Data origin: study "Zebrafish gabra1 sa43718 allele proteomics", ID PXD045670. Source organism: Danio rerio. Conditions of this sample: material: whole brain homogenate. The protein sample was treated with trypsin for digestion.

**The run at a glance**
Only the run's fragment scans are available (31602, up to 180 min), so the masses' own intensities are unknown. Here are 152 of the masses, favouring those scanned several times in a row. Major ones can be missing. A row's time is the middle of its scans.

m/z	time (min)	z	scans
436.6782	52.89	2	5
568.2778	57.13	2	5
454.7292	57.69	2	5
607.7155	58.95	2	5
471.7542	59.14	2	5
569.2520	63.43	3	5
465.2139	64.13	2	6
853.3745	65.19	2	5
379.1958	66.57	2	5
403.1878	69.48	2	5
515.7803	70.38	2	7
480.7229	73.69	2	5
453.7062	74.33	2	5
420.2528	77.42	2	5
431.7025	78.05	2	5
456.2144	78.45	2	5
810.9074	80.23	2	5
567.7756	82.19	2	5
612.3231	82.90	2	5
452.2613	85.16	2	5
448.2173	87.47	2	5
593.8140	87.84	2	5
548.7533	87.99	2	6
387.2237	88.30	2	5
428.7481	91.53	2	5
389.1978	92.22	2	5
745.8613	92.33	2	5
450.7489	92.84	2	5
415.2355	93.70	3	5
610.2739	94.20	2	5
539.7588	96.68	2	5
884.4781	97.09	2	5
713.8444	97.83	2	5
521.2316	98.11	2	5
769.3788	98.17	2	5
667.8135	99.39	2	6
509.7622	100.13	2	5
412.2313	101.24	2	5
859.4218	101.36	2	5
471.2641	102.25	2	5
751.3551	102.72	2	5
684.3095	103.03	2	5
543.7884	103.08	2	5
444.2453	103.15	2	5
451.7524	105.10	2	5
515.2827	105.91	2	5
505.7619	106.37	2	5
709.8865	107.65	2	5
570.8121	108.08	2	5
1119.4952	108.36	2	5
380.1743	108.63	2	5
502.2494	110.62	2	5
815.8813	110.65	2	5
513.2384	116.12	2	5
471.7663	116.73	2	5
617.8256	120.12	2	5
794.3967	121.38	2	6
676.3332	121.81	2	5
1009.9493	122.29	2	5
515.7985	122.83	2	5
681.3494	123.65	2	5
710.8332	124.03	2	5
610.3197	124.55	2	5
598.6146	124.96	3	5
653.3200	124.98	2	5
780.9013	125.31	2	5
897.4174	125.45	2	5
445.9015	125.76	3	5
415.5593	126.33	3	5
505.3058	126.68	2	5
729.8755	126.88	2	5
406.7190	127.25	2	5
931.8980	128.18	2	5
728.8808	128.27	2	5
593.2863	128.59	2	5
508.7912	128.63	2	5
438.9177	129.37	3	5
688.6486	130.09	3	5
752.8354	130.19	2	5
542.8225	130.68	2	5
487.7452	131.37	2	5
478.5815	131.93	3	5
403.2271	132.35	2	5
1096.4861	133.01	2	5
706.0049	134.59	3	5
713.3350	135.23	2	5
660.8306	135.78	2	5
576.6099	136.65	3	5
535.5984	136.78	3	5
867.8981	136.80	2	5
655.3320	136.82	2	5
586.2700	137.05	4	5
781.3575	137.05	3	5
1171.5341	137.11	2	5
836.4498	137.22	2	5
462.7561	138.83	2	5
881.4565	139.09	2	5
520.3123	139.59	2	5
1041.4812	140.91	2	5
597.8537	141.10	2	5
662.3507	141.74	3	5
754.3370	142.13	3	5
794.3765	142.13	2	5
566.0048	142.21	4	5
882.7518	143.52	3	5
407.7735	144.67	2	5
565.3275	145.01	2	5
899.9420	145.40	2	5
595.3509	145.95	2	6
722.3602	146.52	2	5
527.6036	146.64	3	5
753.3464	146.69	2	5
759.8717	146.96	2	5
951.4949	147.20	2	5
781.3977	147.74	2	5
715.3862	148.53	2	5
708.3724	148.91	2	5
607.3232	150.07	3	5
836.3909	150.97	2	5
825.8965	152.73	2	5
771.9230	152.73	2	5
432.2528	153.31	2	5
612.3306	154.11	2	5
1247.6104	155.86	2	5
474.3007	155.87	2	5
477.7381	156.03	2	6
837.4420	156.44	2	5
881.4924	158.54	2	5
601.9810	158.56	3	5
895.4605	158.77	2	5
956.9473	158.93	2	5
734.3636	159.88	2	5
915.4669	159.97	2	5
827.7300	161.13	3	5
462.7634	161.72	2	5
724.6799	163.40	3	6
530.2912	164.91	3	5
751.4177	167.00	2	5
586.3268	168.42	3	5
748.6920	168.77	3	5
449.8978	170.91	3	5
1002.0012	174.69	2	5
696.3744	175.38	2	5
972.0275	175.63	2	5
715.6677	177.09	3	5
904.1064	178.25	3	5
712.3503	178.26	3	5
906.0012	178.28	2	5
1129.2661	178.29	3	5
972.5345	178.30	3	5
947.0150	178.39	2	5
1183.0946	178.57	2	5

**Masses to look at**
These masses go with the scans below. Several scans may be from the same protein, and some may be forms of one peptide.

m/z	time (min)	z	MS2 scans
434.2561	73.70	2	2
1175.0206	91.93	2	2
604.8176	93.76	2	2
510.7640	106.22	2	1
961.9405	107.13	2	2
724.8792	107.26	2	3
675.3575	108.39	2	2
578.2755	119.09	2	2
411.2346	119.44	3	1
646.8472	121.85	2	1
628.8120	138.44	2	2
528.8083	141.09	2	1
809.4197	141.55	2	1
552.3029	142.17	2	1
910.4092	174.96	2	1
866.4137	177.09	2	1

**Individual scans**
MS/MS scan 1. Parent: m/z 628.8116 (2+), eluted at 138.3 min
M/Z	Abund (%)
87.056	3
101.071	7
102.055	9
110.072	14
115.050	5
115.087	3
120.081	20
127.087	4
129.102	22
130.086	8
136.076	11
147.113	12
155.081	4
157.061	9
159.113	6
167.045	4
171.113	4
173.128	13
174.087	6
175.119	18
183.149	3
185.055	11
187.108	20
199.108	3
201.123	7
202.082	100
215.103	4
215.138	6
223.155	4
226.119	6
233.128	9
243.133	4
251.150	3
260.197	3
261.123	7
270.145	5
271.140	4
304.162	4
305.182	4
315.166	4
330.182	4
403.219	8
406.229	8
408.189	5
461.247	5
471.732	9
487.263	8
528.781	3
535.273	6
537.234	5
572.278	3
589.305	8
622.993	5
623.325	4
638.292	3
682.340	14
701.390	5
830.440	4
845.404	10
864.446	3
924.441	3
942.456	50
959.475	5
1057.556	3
Rank 1: SNIPYFETSAK, 0.99
Protein: a variant or close relative of RAB7, member RAS oncogene family (rab7a, Q7T2C6)
Fragment matches:
  147.113 y1+
  305.182 y3+
  406.229 y4+
  535.273 y5+
  682.340 y6+
  845.404 y7+
  942.456 y8+
  471.732 y8++
  202.082 b2+
  315.166 b3+
  129.102 y1-H2O+
  130.086 y1-NH3+
  201.123 y2-NH3+
  924.441 y8-H2O+
  185.055 b2-NH3+
  174.087 a2+
  233.128 internal PY-CO
  261.123 internal PY
  408.189 internal PYF
  537.234 internal PYFE
  87.056 immonium N
  102.055 immonium E
  120.081 immonium F
  136.076 immonium Y

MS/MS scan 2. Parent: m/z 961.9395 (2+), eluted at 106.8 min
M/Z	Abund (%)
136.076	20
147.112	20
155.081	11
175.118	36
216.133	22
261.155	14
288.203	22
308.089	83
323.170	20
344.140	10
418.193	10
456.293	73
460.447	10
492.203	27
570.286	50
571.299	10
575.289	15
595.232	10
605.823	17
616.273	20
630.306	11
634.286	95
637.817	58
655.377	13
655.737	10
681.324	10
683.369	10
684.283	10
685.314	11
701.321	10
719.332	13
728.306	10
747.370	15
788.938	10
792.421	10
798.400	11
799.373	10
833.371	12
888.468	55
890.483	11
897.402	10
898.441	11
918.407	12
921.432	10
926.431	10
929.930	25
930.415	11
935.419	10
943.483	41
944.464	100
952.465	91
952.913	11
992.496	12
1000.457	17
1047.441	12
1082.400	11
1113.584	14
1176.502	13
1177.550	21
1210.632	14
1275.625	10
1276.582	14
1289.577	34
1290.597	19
Rank 1: SKSDQTADDVEIPM(ox)ENK, 0.99
Protein: Syntaxin-3 (stx3a, B8A651)
Fragment matches:
  147.112 y1+
  261.155 y2+
  634.286 y5+
  747.370 y6+
  1276.582 y11+
  918.407 y16++
  216.133 b2+
  418.193 b4+
  833.371 b8+
  1047.441 b10+
  1176.502 b11+
  1289.577 b12+
  570.286 y5-CH4SO+
  616.273 y5-H2O+
  683.369 y6-CH4SO+
  701.321 b7-NH3+
  685.314 b13-NH3++
  929.930 precursor-CH4SO++
  952.913 precursor-H2O++

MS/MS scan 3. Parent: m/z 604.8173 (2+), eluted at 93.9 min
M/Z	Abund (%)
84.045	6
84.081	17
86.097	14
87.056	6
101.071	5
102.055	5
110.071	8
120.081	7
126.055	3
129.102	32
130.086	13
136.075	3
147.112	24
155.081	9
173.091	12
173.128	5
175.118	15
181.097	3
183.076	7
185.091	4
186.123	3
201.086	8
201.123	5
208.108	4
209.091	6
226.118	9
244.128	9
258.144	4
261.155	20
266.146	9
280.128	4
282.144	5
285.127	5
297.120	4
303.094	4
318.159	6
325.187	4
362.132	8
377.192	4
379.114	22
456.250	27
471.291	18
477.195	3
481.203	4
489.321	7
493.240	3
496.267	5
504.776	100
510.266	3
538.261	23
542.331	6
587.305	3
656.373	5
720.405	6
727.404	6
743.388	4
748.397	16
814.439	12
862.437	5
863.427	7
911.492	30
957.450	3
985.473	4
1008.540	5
Rank 1: EAPPSANAPINK, 0.99
Protein: Eukaryotic translation initiation factor 4B (eif4bb, F1Q8G3)
Fragment matches:
  147.112 y1+
  261.155 y2+
  471.291 y4+
  542.331 y5+
  656.373 y6+
  727.404 y7+
  814.439 y8+
  911.492 y9+
  456.250 y9++
  1008.540 y10+
  504.776 y10++
  201.086 b2+
  129.102 y1-H2O+
  130.086 y1-NH3+
  244.128 y2-NH3+
  496.267 y10-NH3++
  183.076 b2-H2O+
  280.128 b3-H2O+
  102.055 a1+
  173.091 a2+
  185.091 internal PS
  266.146 internal APP
  282.144 internal PPS
  325.187 internal PIN
  538.261 internal PPSANA
  84.045 immonium E-H2O
  84.081 immonium K-NH3
  86.097 immonium L/I
  87.056 immonium N

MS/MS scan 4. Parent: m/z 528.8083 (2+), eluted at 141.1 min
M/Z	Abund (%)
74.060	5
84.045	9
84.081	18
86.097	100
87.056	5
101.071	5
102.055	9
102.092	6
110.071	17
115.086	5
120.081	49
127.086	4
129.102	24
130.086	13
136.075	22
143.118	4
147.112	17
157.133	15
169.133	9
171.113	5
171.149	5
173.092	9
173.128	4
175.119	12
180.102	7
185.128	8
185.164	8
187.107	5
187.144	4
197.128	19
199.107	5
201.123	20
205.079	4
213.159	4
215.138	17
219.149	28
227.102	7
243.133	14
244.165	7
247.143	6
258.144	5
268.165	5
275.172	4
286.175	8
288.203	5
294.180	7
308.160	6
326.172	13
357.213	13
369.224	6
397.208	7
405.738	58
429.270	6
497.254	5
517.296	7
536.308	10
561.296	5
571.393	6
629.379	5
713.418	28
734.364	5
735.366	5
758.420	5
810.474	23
Rank 1: FVPPVLEQK, 0.98
Protein: NAD(P)H-hydrate epimerase (naxe, Q6DHK1)
Fragment matches:
  147.112 y1+
  275.172 y2+
  517.296 y4+
  713.418 y6+
  357.213 y6++
  810.474 y7+
  405.738 y7++
  247.143 b2+
  129.102 y1-H2O+
  130.086 y1-NH3+
  258.144 y2-NH3+
  219.149 a2+
  169.133 internal VP-CO
  185.164 internal VL-CO
  197.128 internal VP
  213.159 internal VL
  215.138 internal LE-CO
  243.133 internal LE
  294.180 internal VPP
  536.308 internal PPVLE
  84.045 immonium E-H2O
  84.081 immonium K-NH3
  86.097 immonium L/I
  101.071 immonium Q
  102.055 immonium E
  120.081 immonium F

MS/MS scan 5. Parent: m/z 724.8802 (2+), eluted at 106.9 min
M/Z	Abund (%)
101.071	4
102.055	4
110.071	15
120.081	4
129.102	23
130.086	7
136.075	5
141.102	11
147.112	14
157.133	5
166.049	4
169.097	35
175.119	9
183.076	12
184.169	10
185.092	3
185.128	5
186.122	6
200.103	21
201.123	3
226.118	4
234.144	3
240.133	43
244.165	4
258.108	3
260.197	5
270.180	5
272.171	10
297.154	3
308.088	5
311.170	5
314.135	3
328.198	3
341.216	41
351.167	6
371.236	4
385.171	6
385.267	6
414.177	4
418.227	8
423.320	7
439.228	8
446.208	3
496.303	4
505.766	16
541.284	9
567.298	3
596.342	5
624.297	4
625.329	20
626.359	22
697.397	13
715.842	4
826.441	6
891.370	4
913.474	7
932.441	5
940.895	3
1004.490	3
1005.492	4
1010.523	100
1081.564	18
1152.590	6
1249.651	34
Rank 1: AGPNVPSPAVTKHSS, 0.60
Protein: Inosine-5'-monophosphate dehydrogenase 1a (impdh1a, Q6GMG5), if the peptide is right
Fragment matches:
  826.441 y8+
  913.474 y9+
  1010.523 y10+
  505.766 y10++
  226.118 b3+
  439.228 b5+
  101.071 a2+
  311.170 internal PNV
  110.071 immonium H

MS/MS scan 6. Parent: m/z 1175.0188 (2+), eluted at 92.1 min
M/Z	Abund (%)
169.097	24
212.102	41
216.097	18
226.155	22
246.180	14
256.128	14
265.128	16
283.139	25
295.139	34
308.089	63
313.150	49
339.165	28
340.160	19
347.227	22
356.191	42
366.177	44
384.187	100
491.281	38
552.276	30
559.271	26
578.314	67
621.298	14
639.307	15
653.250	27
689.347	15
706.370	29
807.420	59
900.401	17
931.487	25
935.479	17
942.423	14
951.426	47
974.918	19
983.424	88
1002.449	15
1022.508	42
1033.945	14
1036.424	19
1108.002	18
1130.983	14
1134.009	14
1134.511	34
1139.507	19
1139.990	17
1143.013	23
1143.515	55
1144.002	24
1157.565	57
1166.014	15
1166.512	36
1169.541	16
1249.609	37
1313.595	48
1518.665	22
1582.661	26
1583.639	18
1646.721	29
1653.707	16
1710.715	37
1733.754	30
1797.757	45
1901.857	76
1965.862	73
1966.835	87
Rank 1: LTTC(cam)GEDQQYTNGLESETFR, 0.25
Protein: TBC1 domain family member 2A (tbc1d2, E7F513), if the peptide is right
Fragment matches:
  552.276 y4+
  639.307 y5+
  1710.715 b15+
  1797.757 b16+
  621.298 y5-H2O+
  900.401 y15-NH3++
  1166.014 precursor-H2O++
  1166.512 precursor-NH3++

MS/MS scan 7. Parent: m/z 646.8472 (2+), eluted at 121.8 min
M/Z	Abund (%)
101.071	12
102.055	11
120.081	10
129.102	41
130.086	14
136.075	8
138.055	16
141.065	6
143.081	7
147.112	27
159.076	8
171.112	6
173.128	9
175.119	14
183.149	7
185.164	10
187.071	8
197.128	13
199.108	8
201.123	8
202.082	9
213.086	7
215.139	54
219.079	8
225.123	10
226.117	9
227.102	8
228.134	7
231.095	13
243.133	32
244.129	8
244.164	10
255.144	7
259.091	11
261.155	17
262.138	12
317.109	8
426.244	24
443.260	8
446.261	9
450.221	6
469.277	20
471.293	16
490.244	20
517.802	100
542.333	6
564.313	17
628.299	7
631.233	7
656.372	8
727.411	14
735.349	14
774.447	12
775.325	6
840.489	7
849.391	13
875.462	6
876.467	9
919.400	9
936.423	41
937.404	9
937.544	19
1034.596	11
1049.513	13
Rank 1: EEPPLANAPINK, 0.99
Protein: a variant or close relative of Eukaryotic translation initiation factor 4B (eif4bb, F1Q8G3)
Fragment matches:
  147.112 y1+
  261.155 y2+
  471.293 y4+
  542.333 y5+
  656.372 y6+
  727.411 y7+
  840.489 y8+
  937.544 y9+
  469.277 y9++
  1034.596 y10+
  517.802 y10++
  259.091 b2+
  129.102 y1-H2O+
  130.086 y1-NH3+
  244.129 y2-NH3+
  102.055 a1+
  231.095 a2+
  564.313 internal PPLANA

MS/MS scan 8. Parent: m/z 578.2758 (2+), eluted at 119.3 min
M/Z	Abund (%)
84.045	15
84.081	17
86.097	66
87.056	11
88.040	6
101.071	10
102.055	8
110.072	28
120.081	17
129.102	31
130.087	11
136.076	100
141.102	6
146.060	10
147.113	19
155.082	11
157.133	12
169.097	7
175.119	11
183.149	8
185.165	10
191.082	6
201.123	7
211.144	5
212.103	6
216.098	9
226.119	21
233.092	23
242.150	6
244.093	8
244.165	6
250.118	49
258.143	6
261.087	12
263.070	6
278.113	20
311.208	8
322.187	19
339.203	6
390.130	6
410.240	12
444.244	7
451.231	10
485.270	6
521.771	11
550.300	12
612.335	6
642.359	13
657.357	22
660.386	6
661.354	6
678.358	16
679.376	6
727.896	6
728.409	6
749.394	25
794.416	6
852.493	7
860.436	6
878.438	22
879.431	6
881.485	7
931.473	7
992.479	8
Rank 1: YNEAQVEFR, 0.99
Protein: Syntaxin-3 (stx3a, B8A651)
Fragment matches:
  175.119 y1+
  322.187 y2+
  451.231 y3+
  550.300 y4+
  678.358 y5+
  749.394 y6+
  878.438 y7+
  992.479 y8+
  278.113 b2+
  261.087 b2-NH3+
  390.130 b3-NH3+
  250.118 a2+
  84.045 immonium E-H2O
  87.056 immonium N
  101.071 immonium Q
  102.055 immonium E
  120.081 immonium F
  136.076 immonium Y

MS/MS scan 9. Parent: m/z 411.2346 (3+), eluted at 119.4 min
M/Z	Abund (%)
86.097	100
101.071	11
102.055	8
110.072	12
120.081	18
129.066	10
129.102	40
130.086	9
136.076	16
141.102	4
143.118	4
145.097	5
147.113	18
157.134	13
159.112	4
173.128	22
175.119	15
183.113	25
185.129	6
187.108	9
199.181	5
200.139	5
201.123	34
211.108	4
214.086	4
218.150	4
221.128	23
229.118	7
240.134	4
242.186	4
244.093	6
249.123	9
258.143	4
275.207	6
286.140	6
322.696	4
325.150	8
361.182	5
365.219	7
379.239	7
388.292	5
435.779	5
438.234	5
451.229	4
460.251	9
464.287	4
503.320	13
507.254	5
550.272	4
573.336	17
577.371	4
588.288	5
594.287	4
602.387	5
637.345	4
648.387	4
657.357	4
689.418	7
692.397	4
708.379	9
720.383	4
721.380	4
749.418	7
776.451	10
Rank 1: QVDLSSVDLKK, 0.99
Protein: Mesencephalic astrocyte-derived neurotrophic factor precursor (manf, Q08CA7)
Fragment matches:
  147.113 y1+
  275.207 y2+
  388.292 y3+
  503.320 y4+
  602.387 y5+
  689.418 y6+
  776.451 y7+
  129.102 y1-H2O+
  130.086 y1-NH3+
  211.108 b2-NH3+
  325.150 b3-H2O+
  438.234 b4-H2O+
  101.071 a1+
  200.139 a2+
  86.097 immonium L/I

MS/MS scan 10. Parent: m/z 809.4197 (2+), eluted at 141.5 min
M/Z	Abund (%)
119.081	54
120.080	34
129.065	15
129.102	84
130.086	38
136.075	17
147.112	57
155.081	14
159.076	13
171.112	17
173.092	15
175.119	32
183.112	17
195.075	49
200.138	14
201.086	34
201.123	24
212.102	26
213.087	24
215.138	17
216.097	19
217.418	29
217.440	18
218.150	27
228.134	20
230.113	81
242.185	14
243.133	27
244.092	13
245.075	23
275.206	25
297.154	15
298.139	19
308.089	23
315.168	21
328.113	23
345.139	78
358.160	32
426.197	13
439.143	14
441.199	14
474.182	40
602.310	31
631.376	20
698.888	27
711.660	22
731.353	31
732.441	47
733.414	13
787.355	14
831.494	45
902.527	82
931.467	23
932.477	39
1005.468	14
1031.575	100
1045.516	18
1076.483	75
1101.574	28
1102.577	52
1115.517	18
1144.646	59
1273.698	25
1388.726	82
Rank 1: TQDELEAVTNEIKK, 0.99
Protein: Syntaxin-3 (stx3a, B8A651)
Fragment matches:
  147.112 y1+
  275.206 y2+
  631.376 y5+
  831.494 y7+
  902.527 y8+
  1031.575 y9+
  1144.646 y10+
  1273.698 y11+
  1388.726 y12+
  230.113 b2+
  345.139 b3+
  474.182 b4+
  787.355 b7+
  129.102 y1-H2O+
  130.086 y1-NH3+
  212.102 b2-H2O+
  213.087 b2-NH3+
  328.113 b3-NH3+
  358.160 internal DEL
Another precursor seems to contribute: GAGTGGLGLTVEGPTEAK [z=2] - b2+ 129.065, y2+ 218.150, y6+ 602.310, y7+ 731.353, y9+ 931.467, y11+ 1101.574

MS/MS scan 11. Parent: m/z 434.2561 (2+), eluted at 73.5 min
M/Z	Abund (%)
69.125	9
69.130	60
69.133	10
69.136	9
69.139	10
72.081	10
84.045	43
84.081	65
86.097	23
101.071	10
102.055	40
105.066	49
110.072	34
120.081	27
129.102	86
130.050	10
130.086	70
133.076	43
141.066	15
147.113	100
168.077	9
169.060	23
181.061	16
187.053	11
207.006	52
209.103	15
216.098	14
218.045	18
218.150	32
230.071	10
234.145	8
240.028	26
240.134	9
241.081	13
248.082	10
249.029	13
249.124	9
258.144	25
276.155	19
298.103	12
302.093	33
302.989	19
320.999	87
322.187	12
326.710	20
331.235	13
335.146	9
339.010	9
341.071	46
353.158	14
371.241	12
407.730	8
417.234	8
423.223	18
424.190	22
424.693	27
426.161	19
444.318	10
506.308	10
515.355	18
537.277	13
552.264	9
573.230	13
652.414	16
Rank 1: SQHAILAK, 0.99
Protein: Syntaxin-3 (stx3a, B8A651)
Fragment matches:
  147.113 y1+
  218.150 y2+
  331.235 y3+
  444.318 y4+
  515.355 y5+
  652.414 y6+
  326.710 y6++
  216.098 b2+
  353.158 b3+
  424.190 b4+
  537.277 b5+
  129.102 y1-H2O+
  130.086 y1-NH3+
  335.146 b3-H2O+
  322.187 internal HAI
  84.045 immonium Q-NH3
  84.081 immonium K-NH3
  86.097 immonium L/I
  101.071 immonium Q
  110.072 immonium H

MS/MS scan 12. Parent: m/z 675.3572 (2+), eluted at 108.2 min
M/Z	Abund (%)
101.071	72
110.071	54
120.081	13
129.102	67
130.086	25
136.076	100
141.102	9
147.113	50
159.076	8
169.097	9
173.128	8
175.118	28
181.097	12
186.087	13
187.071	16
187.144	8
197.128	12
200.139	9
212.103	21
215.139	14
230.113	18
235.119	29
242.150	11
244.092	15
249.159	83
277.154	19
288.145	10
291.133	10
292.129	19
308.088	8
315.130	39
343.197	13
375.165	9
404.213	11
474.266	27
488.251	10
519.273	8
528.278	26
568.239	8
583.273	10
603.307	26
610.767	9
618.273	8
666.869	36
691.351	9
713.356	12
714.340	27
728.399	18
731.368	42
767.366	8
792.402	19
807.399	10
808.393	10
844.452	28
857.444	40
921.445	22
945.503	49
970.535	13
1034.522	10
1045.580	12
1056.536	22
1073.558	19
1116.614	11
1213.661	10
Rank 1: LYQTIQENNVK, 0.99
Protein: Mesencephalic astrocyte-derived neurotrophic factor precursor (manf, Q08CA7)
Fragment matches:
  147.113 y1+
  474.266 y4+
  603.307 y5+
  731.368 y6+
  844.452 y7+
  945.503 y8+
  1073.558 y9+
  277.154 b2+
  129.102 y1-H2O+
  130.086 y1-NH3+
  343.197 y3-NH3+
  713.356 y6-H2O+
  714.340 y6-NH3+
  1056.536 y9-NH3+
  528.278 y9-H2O++
  488.251 b4-H2O+
  249.159 a2+
  187.144 internal TI-CO
  197.128 internal TI-H2O
  212.103 internal QT-H2O
  215.139 internal TI
  230.113 internal QT
  242.150 internal IQ
  244.092 internal EN
  292.129 internal YQ
  101.071 immonium Q
  136.076 immonium Y
Another precursor seems to contribute: ADQIETQQLM(ox)R [z=2] - y1+ 175.118, b2+ 187.071, b3+ 315.130, y5+ 691.351, y6+ 792.402, y7+ 921.445, y8+ 1034.522

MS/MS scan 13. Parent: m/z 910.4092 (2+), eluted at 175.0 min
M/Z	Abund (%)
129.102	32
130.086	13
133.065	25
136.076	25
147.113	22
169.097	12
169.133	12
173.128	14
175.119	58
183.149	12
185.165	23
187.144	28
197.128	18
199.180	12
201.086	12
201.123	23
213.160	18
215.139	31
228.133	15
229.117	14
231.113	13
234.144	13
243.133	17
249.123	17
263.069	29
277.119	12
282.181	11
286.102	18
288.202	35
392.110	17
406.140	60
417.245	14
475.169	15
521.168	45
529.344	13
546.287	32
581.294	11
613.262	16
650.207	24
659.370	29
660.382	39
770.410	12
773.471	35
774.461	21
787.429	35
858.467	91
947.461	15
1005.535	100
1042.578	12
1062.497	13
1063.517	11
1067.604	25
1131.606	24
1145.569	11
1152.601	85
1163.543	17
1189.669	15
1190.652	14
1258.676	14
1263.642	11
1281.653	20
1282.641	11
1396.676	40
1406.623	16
Rank 1: EFM(ox)DEFFAQIEEIR, 0.90
Protein: Syntaxin-3 (stx3a, B8A651)
Fragment matches:
  175.119 y1+
  288.202 y2+
  417.245 y3+
  546.287 y4+
  659.370 y5+
  787.429 y6+
  858.467 y7+
  1005.535 y8+
  1152.601 y9+
  1281.653 y10+
  1396.676 y11+
  277.119 b2+
  770.410 y6-NH3+
  1263.642 y10-H2O+
  406.140 b3-H2O+
  521.168 b4-H2O+
  650.207 b5-H2O+
  249.123 a2+
  215.139 internal IE-CO
  243.133 internal IE
  263.069 internal M(ox)D
  392.110 internal M(ox)DE

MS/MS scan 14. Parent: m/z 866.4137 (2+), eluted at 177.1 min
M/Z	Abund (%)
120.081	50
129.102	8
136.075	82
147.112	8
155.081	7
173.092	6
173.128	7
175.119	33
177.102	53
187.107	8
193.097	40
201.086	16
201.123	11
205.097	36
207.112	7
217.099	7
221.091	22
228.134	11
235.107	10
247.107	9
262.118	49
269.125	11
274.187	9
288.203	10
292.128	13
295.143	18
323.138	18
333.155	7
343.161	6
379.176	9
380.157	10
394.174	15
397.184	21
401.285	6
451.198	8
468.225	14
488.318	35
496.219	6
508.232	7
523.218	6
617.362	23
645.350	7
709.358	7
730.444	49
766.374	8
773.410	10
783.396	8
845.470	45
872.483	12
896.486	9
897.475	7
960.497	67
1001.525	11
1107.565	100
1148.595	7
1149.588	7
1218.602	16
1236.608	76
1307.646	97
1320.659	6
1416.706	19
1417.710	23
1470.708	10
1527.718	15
Rank 1: GFGYAEFDDIESLLR, 0.99
Protein: Eukaryotic translation initiation factor 4B (eif4bb, F1Q8G3)
Fragment matches:
  175.119 y1+
  288.203 y2+
  401.285 y3+
  488.318 y4+
  617.362 y5+
  730.444 y6+
  845.470 y7+
  960.497 y8+
  1107.565 y9+
  1236.608 y10+
  1307.646 y11+
  1470.708 y12+
  1527.718 y13+
  205.097 b2+
  262.118 b3+
  496.219 b5+
  1218.602 y10-H2O+
  177.102 a2+
  468.225 a5+
  173.092 internal AE-CO
  173.128 internal SL-CO
  193.097 internal GY-CO
  201.086 internal AE
  201.123 internal SL
  207.112 internal YA-CO
  221.091 internal GY
  235.107 internal YA
  292.128 internal GYA
  120.081 immonium F
  136.075 immonium Y
Another precursor seems to contribute: INNVIDNLIVAPGNFEVQIEEVR [z=3] - b2+ 228.134, y2+ 274.187, y6+ 773.410, b7+ 783.396, y7+ 872.483, b8+ 896.486, y8+ 1001.525, y9+ 1148.595, y12+ 1416.706

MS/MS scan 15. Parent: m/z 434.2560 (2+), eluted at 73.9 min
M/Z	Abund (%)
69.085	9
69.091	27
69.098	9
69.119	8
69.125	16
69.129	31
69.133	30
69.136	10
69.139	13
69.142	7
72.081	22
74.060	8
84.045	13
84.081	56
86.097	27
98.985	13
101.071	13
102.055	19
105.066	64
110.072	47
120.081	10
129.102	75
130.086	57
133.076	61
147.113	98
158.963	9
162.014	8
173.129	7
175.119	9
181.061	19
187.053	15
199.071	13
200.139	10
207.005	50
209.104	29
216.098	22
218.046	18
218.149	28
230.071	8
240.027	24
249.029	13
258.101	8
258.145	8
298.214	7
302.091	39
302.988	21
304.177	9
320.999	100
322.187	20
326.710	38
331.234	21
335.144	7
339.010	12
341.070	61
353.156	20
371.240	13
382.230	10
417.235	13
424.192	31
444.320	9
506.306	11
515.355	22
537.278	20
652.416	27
Same precursor as scan 11 and at about the same time. Recurring here: that scan's b5+, y1+, y2+, y3+, y4+, y5+, y6+ and y6++.
Rank 1: SQHAILAK, 0.99
Protein: Syntaxin-3 (stx3a, B8A651)
Fragment matches:
  147.113 y1+
  218.149 y2+
  331.234 y3+
  444.320 y4+
  515.355 y5+
  652.416 y6+
  326.710 y6++
  216.098 b2+
  353.156 b3+
  424.192 b4+
  537.278 b5+
  129.102 y1-H2O+
  130.086 y1-NH3+
  200.139 y2-H2O+
  382.230 y7-NH3++
  199.071 b2-NH3+
  335.144 b3-H2O+
  298.214 internal AIL
  322.187 internal HAI
  84.045 immonium Q-NH3
  84.081 immonium K-NH3
  86.097 immonium L/I
  101.071 immonium Q
  110.072 immonium H

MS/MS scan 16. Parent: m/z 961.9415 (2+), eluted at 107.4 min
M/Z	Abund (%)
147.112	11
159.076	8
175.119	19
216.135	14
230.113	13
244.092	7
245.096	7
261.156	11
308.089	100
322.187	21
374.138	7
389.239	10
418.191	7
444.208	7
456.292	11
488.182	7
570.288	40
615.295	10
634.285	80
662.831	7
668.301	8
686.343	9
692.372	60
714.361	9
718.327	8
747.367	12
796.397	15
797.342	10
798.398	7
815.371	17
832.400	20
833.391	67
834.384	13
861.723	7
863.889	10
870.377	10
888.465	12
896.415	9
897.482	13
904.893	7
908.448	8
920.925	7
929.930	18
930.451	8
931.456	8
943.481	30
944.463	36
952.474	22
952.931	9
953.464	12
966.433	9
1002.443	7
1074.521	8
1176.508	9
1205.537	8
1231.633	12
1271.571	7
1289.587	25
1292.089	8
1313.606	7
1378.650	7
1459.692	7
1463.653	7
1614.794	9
Same precursor as scan 2. Recurring here: that scan's b2+, b4+, b11+, b12+, y1+, y2+, y5+ and y6+.
Rank 1: SKSDQTADDVEIPM(ox)ENK, 0.90
Protein: Syntaxin-3 (stx3a, B8A651)
Fragment matches:
  147.112 y1+
  261.156 y2+
  634.285 y5+
  747.367 y6+
  1205.537 y10+
  216.135 b2+
  418.191 b4+
  718.327 b7+
  1176.508 b11+
  1289.587 b12+
  570.288 y5-CH4SO+
  1271.571 b12-H2O+
  929.930 precursor-CH4SO++
  952.931 precursor-H2O++

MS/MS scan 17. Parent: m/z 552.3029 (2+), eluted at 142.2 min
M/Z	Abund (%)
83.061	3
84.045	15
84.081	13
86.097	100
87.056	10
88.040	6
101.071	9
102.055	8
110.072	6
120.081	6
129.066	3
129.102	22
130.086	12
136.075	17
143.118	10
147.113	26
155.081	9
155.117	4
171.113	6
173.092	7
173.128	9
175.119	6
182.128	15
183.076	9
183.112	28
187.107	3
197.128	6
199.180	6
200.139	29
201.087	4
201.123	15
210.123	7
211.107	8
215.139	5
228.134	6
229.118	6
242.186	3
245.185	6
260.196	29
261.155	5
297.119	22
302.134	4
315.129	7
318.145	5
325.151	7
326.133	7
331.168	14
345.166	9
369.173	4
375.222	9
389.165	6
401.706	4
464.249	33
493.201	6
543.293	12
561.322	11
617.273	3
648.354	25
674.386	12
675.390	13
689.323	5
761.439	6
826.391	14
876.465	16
Compared with scan 9, the neutral mass is about 128.09 Da lighter. The peaks in common include scan 9's y1+. Moved by the same mass: scan 9's y3+ to 260.196 (y2+ here), y4+ to 375.222 (y3+ here), y6+ to 561.322 (y5+ here), y7+ to 648.354 (y6+ here).
Rank 1: QVDLSSVDLK, 0.99
Protein: Mesencephalic astrocyte-derived neurotrophic factor precursor (manf, Q08CA7)
Fragment matches:
  147.113 y1+
  260.196 y2+
  375.222 y3+
  561.322 y5+
  648.354 y6+
  761.439 y7+
  876.465 y8+
  228.134 b2+
  129.102 y1-H2O+
  130.086 y1-NH3+
  242.186 y2-H2O+
  210.123 b2-H2O+
  211.107 b2-NH3+
  325.151 b3-H2O+
  326.133 b3-NH3+
  826.391 b8-H2O+
  101.071 a1+
  200.139 a2+
  543.293 precursor-H2O++
  173.128 internal LS-CO
  183.112 internal LS-H2O
  187.107 internal SV
  201.123 internal LS
  229.118 internal DL
  302.134 internal SVD
  389.165 internal SSVD
  84.045 immonium Q-NH3
  84.081 immonium K-NH3
  86.097 immonium L/I
  88.040 immonium D

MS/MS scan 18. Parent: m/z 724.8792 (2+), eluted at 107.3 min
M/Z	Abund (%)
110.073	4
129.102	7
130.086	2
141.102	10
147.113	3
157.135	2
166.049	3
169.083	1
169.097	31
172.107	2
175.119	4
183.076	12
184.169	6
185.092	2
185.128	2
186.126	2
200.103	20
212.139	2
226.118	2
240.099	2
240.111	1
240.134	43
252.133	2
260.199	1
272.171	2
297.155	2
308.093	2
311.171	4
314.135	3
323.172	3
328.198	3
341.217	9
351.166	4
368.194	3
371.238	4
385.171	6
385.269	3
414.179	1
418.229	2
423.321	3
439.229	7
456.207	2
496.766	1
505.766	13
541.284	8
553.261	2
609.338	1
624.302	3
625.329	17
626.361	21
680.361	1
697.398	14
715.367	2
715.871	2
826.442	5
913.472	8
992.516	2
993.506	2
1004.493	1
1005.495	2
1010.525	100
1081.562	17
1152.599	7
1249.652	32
Rank 1: AGPNVPSPAVTKHSS, 0.80
Protein: Inosine-5'-monophosphate dehydrogenase 1a (impdh1a, Q6GMG5), if the peptide is right
Fragment matches:
  826.442 y8+
  913.472 y9+
  1010.525 y10+
  505.766 y10++
  226.118 b3+
  439.229 b5+
  992.516 y10-H2O+
  993.506 y10-NH3+
  496.766 y10-H2O++
  715.871 precursor-H2O++
  311.171 internal PNV
  368.194 internal GPNV
  110.073 immonium H

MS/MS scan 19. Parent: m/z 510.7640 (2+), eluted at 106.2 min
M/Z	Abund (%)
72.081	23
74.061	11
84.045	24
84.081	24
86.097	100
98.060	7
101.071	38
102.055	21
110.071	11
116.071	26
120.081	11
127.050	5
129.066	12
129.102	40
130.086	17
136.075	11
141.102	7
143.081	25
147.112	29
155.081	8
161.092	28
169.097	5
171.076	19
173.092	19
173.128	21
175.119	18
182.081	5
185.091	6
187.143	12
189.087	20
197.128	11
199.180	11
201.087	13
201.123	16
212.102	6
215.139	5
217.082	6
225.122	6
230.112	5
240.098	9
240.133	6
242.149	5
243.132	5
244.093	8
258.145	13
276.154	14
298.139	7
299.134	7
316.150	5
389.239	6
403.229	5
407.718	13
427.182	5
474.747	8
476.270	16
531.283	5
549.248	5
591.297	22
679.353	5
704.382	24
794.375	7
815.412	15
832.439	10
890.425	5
Rank 1: STQLDSLEK, 0.99
Protein: Large ribosomal subunit protein mL38 (mrpl38, Q6NWB9)
Fragment matches:
  147.112 y1+
  276.154 y2+
  389.239 y3+
  476.270 y4+
  591.297 y5+
  704.382 y6+
  832.439 y7+
  189.087 b2+
  129.102 y1-H2O+
  130.086 y1-NH3+
  258.145 y2-H2O+
  815.412 y7-NH3+
  407.718 y7-H2O++
  171.076 b2-H2O+
  299.134 b3-H2O+
  161.092 a2+
  298.139 internal LDS-H2O
  316.150 internal LDS
  74.061 immonium T
  84.045 immonium E-H2O
  84.081 immonium K-NH3
  86.097 immonium L/I
  101.071 immonium Q
  102.055 immonium E

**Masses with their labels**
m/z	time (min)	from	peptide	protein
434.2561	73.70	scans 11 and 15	SQHAILAK	stx3a
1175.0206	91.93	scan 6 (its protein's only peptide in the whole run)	LTTC(cam)GEDQQYTNGLESETFR (only a guess)	tbc1d2, if the peptide is right (rests on one peptide)
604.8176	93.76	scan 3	EAPPSANAPINK	eif4bb
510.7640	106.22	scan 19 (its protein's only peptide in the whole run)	STQLDSLEK	mrpl38 (rests on one peptide)
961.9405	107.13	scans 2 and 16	SKSDQTADDVEIPM(ox)ENK	stx3a
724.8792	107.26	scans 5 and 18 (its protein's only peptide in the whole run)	AGPNVPSPAVTKHSS (uncertain)	impdh1a, if the peptide is right (rests on one peptide)
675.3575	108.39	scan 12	LYQTIQENNVK	manf
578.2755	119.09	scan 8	YNEAQVEFR	stx3a
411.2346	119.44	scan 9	QVDLSSVDLKK	manf
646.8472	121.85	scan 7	EEPPLANAPINK	a variant or close relative of eif4bb
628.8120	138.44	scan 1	SNIPYFETSAK	a variant or close relative of rab7a
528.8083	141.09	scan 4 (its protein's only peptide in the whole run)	FVPPVLEQK	naxe (rests on one peptide)
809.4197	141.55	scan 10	TQDELEAVTNEIKK	stx3a
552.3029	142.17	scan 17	QVDLSSVDLK	manf
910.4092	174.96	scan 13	EFM(ox)DEFFAQIEEIR	stx3a
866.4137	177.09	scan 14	GFGYAEFDDIESLLR	eif4bb

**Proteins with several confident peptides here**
- Scans 2, 8, 10, 11, 13, 15 and 16: 5 peptides of Syntaxin-3 (stx3a, B8A651). These scans cover residues 10-40, 70-83, 116-123 and 132-140 of its 285 residues.
- Scans 3, 7 and 14: 3 peptides of Eukaryotic translation initiation factor 4B (eif4bb, F1Q8G3) or of its close relatives.
- Scans 9, 12 and 17: 3 peptides of Mesencephalic astrocyte-derived neurotrophic factor precursor (manf, Q08CA7). These scans cover residues 38-48 and 122-132 of its 180 residues.